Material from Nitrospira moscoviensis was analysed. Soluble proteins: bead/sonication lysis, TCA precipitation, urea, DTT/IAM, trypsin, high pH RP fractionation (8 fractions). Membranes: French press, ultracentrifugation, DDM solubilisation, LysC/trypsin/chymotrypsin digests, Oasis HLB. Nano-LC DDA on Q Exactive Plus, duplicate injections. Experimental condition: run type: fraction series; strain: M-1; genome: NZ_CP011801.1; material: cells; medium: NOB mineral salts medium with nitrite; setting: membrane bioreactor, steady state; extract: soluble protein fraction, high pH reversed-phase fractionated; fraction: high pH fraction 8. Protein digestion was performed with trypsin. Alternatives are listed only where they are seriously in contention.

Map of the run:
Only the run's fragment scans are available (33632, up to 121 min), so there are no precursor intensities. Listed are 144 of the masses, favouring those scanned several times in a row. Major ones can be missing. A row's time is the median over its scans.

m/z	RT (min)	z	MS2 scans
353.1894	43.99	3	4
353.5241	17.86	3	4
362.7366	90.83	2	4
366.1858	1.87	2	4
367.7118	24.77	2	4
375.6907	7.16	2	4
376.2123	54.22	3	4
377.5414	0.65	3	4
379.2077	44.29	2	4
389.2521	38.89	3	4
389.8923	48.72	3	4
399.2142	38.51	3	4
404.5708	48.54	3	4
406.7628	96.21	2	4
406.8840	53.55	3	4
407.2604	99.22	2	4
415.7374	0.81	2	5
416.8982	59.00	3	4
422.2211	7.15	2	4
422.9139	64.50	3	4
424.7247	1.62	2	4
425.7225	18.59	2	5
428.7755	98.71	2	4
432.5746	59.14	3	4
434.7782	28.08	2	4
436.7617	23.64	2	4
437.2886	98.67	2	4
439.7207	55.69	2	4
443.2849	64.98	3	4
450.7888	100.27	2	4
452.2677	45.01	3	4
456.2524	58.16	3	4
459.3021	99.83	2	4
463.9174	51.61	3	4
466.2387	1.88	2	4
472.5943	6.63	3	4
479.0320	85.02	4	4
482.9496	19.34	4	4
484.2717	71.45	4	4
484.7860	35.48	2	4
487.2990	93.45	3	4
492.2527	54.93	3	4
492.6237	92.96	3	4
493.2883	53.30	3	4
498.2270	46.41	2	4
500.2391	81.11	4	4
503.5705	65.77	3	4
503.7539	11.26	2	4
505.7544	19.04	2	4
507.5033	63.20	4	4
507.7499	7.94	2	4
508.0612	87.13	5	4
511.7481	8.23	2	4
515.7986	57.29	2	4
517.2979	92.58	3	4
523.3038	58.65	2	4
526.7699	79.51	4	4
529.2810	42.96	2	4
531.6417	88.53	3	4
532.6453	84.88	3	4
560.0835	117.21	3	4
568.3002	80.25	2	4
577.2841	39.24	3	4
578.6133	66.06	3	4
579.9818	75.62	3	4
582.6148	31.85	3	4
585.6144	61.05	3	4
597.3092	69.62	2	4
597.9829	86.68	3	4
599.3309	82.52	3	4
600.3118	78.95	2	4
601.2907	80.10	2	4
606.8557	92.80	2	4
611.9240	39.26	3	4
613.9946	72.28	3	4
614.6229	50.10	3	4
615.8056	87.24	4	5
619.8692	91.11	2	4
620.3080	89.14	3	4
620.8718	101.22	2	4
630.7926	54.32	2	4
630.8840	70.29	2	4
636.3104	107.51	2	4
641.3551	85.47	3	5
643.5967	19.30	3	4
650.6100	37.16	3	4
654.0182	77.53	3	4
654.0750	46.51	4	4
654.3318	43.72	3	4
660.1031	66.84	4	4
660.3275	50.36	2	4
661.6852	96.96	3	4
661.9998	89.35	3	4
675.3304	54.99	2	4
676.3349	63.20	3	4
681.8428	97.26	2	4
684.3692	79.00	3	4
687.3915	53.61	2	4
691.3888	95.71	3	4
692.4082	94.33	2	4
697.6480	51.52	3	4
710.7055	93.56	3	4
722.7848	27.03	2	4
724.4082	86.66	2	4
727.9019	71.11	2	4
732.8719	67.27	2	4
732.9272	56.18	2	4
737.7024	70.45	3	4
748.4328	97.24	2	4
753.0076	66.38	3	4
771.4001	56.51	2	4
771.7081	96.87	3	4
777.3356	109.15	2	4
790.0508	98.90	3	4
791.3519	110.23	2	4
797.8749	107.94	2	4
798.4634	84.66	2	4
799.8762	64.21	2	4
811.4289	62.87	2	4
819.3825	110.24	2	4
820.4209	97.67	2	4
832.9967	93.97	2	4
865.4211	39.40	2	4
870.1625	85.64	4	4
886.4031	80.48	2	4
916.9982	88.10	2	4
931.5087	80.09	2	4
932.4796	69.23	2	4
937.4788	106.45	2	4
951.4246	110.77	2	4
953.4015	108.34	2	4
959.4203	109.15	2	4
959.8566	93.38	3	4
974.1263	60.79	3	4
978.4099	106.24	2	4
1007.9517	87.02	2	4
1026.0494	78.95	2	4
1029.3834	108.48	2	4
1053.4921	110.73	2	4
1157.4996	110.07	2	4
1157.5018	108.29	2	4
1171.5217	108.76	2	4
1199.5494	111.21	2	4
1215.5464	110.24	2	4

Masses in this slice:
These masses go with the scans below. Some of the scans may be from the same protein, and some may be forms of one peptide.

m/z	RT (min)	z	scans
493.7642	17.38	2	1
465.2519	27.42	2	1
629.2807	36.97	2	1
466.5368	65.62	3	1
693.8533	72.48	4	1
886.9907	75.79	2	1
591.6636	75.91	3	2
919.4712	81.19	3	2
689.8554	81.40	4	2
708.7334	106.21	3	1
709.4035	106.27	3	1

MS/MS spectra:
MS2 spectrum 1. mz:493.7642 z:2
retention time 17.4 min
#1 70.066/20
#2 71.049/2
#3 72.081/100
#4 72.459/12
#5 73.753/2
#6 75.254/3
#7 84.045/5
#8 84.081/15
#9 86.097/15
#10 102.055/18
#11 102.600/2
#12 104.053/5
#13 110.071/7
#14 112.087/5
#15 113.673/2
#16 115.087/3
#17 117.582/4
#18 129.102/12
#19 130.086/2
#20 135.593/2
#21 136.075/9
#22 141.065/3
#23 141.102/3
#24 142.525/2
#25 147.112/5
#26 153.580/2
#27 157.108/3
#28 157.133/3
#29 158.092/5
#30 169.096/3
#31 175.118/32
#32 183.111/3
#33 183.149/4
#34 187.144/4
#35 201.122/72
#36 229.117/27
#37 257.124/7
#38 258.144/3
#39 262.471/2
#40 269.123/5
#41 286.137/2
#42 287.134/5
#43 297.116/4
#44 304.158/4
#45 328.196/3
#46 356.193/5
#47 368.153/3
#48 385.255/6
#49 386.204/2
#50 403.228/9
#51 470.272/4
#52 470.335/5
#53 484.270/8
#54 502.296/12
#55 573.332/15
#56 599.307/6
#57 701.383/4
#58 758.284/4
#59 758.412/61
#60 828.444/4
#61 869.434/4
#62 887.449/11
Peaks accounted for: 175.118 y1, 304.158 y2, 403.228 y3, 502.296 y4, 573.332 y5, 701.383 y7, 758.412 y8, 887.449 y9, 229.117 b2, 286.137 b3, 157.108 y1-H2O, 158.092 y1-NH3, 287.134 y2-NH3, 386.204 y3-NH3, 869.434 y9-H2O, 201.122 a2, 258.144 a3, 257.124 internal-GGAA, 72.081 V immonium, 84.045 E-H2O immonium, 102.055 E immonium, 112.087 R-NH3 immonium
Peptide call: VEGGAAVVER
Confidence: confident, 99%
Could also be: n/a
Protein: 3-methyl-2-oxobutanoate hydroxymethyltransferase (panB, A0A0K2G807)

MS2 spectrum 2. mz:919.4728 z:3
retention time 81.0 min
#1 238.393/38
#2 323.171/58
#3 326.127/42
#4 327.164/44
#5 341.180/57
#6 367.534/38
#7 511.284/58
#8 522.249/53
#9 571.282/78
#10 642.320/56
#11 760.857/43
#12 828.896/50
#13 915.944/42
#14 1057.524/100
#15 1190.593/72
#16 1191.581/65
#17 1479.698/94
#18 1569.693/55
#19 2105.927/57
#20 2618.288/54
Peaks accounted for: 571.282 y5, 642.320 y6, 1190.593 y11, 1479.698 y14, 1057.524 y20++, 341.180 b4-H2O, 511.284 b6-H2O, 326.127 internal-MGH, 327.164 internal-TPQ, 522.249 internal-PVMGH
Peptide call: AISSIGIPVMGHLGMTPQSVHAFGGYK as its M+1 isotope
Confidence: possible, 60%
Could also be: another sequence or form (possible, 40%)
Protein: 3-methyl-2-oxobutanoate hydroxymethyltransferase (panB, A0A0K2G807), if the peptide is right

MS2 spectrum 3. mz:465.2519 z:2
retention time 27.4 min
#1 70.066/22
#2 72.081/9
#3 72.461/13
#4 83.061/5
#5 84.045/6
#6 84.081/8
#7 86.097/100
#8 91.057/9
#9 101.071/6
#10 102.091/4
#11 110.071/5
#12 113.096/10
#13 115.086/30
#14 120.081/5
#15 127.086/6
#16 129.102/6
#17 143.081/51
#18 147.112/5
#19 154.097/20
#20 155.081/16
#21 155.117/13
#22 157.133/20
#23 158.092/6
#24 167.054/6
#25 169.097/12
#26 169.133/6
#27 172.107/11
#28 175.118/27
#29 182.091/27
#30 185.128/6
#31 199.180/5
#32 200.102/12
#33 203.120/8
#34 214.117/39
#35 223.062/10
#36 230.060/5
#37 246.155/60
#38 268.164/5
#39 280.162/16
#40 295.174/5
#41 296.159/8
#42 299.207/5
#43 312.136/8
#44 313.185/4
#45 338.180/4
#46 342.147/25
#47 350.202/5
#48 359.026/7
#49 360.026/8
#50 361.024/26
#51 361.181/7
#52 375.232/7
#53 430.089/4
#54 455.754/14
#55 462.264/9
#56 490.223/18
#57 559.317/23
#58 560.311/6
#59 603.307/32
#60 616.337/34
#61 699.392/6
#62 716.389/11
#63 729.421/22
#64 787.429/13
Peaks accounted for: 175.118 y1, 246.155 y2, 361.181 y3, 490.223 y4, 603.307 y5, 716.389 y6, 787.429 y7, 143.081 b2, 214.117 b3, 158.092 y1-NH3, 115.086 a2, 157.133 internal-AL-CO, 185.128 internal-AL, 84.045 E-H2O immonium, 86.097 L/I immonium
Peptide call: AAALLEDAR
Confidence: probable, 90%
Could also be: n/a
Protein: 3-methyl-2-oxobutanoate hydroxymethyltransferase (panB, A0A0K2G807)
Looks chimeric with: QALGPSSLR/2 at m/z 464.76, with 200.102 b2, 313.185 b3, 375.232 y3, 462.264 y4, 559.317 y5, 616.337 y6, 729.421 y7

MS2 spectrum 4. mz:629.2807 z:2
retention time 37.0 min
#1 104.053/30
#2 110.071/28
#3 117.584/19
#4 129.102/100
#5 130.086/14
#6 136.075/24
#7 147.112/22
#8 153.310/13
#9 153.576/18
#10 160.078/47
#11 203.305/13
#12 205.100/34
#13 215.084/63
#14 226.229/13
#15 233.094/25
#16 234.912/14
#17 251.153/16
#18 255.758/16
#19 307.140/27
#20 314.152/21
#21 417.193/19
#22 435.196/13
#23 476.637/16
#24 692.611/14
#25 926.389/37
Peaks accounted for: 147.112 y1, 307.140 y2, 435.196 y3, 926.389 y7, 233.094 b2, 129.102 y1-H2O, 130.086 y1-NH3, 215.084 b2-H2O, 314.152 b3-H2O, 205.100 a2, 417.193 internal-TVSE, 104.053 M immonium
Peptide call: MTVSEFQQC[+57.0215]K
Confidence: confident, 99%
Could also be: n/a
Protein: 3-methyl-2-oxobutanoate hydroxymethyltransferase (panB, A0A0K2G807)

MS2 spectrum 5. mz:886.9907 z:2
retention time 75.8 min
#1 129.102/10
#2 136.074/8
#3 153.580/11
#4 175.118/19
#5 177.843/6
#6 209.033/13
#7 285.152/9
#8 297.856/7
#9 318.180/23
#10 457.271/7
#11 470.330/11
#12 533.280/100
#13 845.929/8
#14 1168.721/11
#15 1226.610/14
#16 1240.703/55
Peaks accounted for: 175.118 y1, 533.280 y4, 318.180 b3, 1240.703 b12, 1226.610 y11-NH3
Peptide call: GIFLVAAPSLRDPNFR
Confidence: possible, 60%
Could also be: another sequence or form (possible, 40%)
Protein: UPF0301 protein NITMOv2_3594 (NITMOv2_3594, A0A0K2GGC1), if the peptide is right

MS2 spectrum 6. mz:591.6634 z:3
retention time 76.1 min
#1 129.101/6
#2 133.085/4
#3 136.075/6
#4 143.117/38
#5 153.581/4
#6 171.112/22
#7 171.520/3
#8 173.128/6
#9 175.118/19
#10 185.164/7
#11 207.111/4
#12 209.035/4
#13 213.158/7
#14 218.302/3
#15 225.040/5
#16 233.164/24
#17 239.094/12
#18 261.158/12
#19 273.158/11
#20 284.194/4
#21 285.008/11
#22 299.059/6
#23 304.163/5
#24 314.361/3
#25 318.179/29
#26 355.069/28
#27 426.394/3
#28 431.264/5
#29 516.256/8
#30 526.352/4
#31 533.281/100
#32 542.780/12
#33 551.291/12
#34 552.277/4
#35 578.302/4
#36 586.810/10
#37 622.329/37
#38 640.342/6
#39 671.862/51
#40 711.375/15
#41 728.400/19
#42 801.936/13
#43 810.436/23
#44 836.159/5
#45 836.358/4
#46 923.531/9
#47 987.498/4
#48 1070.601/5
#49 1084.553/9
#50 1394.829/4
Peaks accounted for: 175.118 y1, 533.281 y4, 551.291 y9++, 586.810 y10++, 622.329 y11++, 671.862 y12++, 728.400 y13++, 801.936 y14++, 171.112 b2, 318.179 b3, 431.264 b4, 516.256 y4-NH3, 987.498 y8-NH3, 1084.553 y9-NH3, 542.780 y9-NH3++, 143.117 a2, 185.164 internal-LV-CO, 213.158 internal-LV, 233.164 internal-IF-CO, 261.158 internal-IF, 284.194 internal-LVA
Peptide call: GIFLVAAPSLRDPNFR
Confidence: confident, 99%
Could also be: n/a
Protein: UPF0301 protein NITMOv2_3594 (NITMOv2_3594, A0A0K2GGC1)

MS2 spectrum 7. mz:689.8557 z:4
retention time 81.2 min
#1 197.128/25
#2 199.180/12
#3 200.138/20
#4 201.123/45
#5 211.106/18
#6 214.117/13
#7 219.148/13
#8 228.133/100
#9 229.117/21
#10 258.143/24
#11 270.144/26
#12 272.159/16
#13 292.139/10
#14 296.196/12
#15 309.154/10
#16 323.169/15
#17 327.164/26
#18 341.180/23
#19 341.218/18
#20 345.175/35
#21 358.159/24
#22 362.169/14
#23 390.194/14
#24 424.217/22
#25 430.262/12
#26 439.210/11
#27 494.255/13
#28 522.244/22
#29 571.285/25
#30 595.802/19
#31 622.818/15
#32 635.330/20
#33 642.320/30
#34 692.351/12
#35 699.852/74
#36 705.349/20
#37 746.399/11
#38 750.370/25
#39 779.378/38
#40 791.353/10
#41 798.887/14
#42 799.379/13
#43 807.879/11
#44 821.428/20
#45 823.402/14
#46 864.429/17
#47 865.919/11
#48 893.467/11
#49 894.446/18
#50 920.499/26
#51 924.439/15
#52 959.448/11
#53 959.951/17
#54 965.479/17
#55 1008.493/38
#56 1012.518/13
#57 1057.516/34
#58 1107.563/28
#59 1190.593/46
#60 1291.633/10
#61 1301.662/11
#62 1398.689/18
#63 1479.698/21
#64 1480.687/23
Peaks accounted for: 424.217 y4, 571.285 y5, 642.320 y6, 779.378 y7, 390.194 y7++, 965.479 y9, 1190.593 y11, 595.802 y11++, 1291.633 y12, 1479.698 y14, 959.448 y18++, 1057.516 y20++, 705.349 y20+++, 272.159 b3, 341.180 b4-H2O, 258.143 internal-SIG, 309.154 internal-TPQ-H2O, 327.164 internal-TPQ, 345.175 internal-SSIG, 439.210 internal-MGHL, 522.244 internal-PVMGH, 635.330 internal-PVMGHL, 959.951 y18++ iso1
Peptide call: AISSIGIPVMGHLGMTPQSVHAFGGYK as its M+1 isotope
Confidence: probable, 90%
Could also be: n/a
Protein: 3-methyl-2-oxobutanoate hydroxymethyltransferase (panB, A0A0K2G807)

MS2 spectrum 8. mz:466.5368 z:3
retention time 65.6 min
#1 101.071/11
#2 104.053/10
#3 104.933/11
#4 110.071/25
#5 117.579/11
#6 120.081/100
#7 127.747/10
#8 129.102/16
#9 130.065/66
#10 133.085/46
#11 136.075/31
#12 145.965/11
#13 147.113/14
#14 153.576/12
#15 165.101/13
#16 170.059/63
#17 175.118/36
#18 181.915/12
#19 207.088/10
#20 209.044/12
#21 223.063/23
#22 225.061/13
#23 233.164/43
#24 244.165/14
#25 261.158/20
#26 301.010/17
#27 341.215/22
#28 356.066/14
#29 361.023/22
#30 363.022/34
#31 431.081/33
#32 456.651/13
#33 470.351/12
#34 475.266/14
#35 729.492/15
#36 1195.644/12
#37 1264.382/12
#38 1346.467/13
Peaks accounted for: none made
Peptide call: unassigned

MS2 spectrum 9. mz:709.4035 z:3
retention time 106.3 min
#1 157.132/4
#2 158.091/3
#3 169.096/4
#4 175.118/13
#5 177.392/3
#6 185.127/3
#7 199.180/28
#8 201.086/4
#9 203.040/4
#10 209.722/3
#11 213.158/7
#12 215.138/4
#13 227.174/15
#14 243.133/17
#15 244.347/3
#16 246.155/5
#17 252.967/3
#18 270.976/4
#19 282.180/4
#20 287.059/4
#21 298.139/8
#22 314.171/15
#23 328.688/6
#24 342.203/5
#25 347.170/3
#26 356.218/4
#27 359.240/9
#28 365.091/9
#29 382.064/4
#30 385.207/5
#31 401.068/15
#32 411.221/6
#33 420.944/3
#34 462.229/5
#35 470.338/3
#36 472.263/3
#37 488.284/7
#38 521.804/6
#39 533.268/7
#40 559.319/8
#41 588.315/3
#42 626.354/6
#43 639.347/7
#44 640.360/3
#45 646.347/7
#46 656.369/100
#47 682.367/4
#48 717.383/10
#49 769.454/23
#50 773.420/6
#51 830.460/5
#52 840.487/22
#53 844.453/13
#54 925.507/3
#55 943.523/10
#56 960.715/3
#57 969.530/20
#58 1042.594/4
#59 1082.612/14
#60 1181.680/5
Peaks accounted for: 175.118 y1, 246.155 y2, 359.240 y3, 488.284 y4, 559.319 y5, 656.369 y6, 328.688 y6++, 769.454 y7, 840.487 y8, 969.530 y9, 1082.612 y10, 1181.680 y11, 227.174 b2, 356.218 b3, 626.354 b7, 773.420 b8, 844.453 b9, 943.523 b10, 1042.594 b11, 158.091 y1-NH3, 639.347 y6-NH3, 925.507 b10-H2O, 199.180 a2, 157.132 internal-AI-CO, 169.096 internal-PA, 185.127 internal-AI, 201.086 internal-EA, 213.158 internal-VL, 215.138 internal-LE-CO, 243.133 internal-LE, 282.180 internal-AIP, 298.139 internal-PAE, 314.171 internal-LEA, 342.203 internal-VLE, 347.170 internal-AGAF, 385.207 internal-LEAA, 411.221 internal-EAIP
Peptide call: LLEAAGAFAVVLEAIPAELAR as its M+2 isotope
Confidence: confident, 99%
Could also be: n/a
Protein: 3-methyl-2-oxobutanoate hydroxymethyltransferase (panB, A0A0K2G807)

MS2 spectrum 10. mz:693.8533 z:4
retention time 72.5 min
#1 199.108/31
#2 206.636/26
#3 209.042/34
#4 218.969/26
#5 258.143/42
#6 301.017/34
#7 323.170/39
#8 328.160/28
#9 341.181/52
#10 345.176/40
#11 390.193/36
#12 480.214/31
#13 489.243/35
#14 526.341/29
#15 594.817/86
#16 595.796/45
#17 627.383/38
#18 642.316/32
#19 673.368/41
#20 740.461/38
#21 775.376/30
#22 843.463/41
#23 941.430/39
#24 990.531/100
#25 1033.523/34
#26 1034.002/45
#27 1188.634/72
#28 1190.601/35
Peaks accounted for: 642.316 y6, 390.193 y7++, 1190.601 y11, 595.796 y11++, 341.181 b4-H2O
Peptide call: AISSIGIPVM[+15.9949]GHLGMTPQSVHAFGGYK as its M+1 isotope
Confidence: unlikely, 35%
Could also be: AISSIGIPVMGHLGM[+15.9949]TPQSVHAFGGYK as its M+1 isotope (unlikely, 25%); another sequence or form (possible, 40%)
The fragments leave the site open.
Protein: 3-methyl-2-oxobutanoate hydroxymethyltransferase (panB, A0A0K2G807), if the peptide is right

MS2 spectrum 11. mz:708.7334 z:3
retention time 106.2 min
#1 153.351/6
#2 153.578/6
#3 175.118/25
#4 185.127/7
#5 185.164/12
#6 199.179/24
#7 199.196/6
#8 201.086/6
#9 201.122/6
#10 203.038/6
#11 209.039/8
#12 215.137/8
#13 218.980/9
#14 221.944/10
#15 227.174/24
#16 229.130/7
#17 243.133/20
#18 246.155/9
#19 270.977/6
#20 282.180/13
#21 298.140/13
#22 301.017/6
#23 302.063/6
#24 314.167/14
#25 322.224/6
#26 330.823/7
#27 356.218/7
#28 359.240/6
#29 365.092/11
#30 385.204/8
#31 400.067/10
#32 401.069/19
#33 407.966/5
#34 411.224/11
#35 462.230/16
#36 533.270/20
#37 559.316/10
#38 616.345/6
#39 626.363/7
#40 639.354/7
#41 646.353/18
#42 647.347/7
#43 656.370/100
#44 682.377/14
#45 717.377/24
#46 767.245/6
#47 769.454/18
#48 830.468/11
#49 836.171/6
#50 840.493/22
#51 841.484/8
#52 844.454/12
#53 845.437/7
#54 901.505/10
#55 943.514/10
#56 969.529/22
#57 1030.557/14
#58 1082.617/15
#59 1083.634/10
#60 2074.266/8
Peaks accounted for: 175.118 y1, 246.155 y2, 359.240 y3, 559.316 y5, 656.370 y6, 769.454 y7, 840.493 y8, 969.529 y9, 1082.617 y10, 227.174 b2, 356.218 b3, 844.454 b9, 943.514 b10, 229.130 y2-NH3, 639.354 y6-NH3, 199.179 a2, 185.127 internal-AI, 201.086 internal-EA, 215.137 internal-LE-CO, 243.133 internal-LE, 282.180 internal-AIP, 298.140 internal-PAE, 314.167 internal-LEA, 385.204 internal-LEAA, 411.224 internal-EAIP
Peptide call: LLEAAGAFAVVLEAIPAELAR
Confidence: probable, 90%
Could also be: n/a
Protein: 3-methyl-2-oxobutanoate hydroxymethyltransferase (panB, A0A0K2G807)

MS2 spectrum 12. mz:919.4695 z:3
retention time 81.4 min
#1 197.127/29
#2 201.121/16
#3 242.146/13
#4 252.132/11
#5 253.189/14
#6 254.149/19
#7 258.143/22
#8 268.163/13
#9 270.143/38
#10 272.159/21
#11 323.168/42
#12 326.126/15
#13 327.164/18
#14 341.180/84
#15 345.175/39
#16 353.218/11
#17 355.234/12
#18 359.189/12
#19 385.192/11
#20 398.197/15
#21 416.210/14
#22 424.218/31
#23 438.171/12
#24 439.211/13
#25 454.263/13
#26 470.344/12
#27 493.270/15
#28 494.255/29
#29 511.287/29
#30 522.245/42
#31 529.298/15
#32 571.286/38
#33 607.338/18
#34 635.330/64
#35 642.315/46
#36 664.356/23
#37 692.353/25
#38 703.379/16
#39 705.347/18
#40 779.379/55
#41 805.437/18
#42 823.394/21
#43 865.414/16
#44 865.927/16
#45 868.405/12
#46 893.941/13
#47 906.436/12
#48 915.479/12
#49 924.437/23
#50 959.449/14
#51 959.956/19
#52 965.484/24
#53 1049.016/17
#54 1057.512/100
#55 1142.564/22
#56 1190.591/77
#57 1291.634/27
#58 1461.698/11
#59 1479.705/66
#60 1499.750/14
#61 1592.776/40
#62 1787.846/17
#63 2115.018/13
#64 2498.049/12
Peaks accounted for: 424.218 y4, 571.286 y5, 642.315 y6, 779.379 y7, 965.484 y9, 1190.591 y11, 1291.634 y12, 1479.705 y14, 1592.776 y15, 865.414 y16++, 893.941 y17++, 959.449 y18++, 1057.512 y20++, 1142.564 y22++, 272.159 b3, 359.189 b4, 529.298 b6, 1461.698 y14-H2O, 254.149 b3-H2O, 341.180 b4-H2O, 454.263 b5-H2O, 511.287 b6-H2O, 1049.016 b21-NH3++, 197.127 internal-PV, 201.121 internal-IS, 258.143 internal-SIG, 268.163 internal-GIP, 326.126 internal-MGH, 327.164 internal-TPQ, 345.175 internal-SSIG, 439.211 internal-MGHL, 522.245 internal-PVMGH, 635.330 internal-PVMGHL, 959.956 y18++ iso1
Peptide call: AISSIGIPVMGHLGMTPQSVHAFGGYK as its M+1 isotope
Confidence: confident, 99%
Could also be: n/a
Protein: 3-methyl-2-oxobutanoate hydroxymethyltransferase (panB, A0A0K2G807)

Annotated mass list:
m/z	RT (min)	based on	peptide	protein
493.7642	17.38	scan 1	VEGGAAVVER	panB
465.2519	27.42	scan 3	AAALLEDAR	panB
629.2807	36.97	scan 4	MTVSEFQQC[+57.0215]K	panB
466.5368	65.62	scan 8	unassigned	-
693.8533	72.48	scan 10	AISSIGIPVM[+15.9949]GHLGMTPQSVHAFGGYK as its M+1 isotope (only a guess)	panB, if the peptide is right
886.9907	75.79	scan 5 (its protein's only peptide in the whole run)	GIFLVAAPSLRDPNFR (uncertain)	UPF0301 protein NITMOv2_3594 (A0A0K2GGC1), if the peptide is right (rests on one peptide)
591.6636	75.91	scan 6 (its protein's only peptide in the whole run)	GIFLVAAPSLRDPNFR	UPF0301 protein NITMOv2_3594 (A0A0K2GGC1) (rests on one peptide)
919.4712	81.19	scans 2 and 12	AISSIGIPVMGHLGMTPQSVHAFGGYK as its M+1 isotope	panB
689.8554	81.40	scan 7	AISSIGIPVMGHLGMTPQSVHAFGGYK as its M+1 isotope	panB
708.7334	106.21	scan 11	LLEAAGAFAVVLEAIPAELAR	panB
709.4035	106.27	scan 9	LLEAAGAFAVVLEAIPAELAR as its M+2 isotope	panB

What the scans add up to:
- Scans 1, 3, 4, 7, 9, 11 and 12: 5 peptides of 3-methyl-2-oxobutanoate hydroxymethyltransferase (panB, A0A0K2G807). These scans cover residues 1-10, 110-119, 122-148 and 157-186 of its 261 residues. Scans 2 and 10 may belong here too.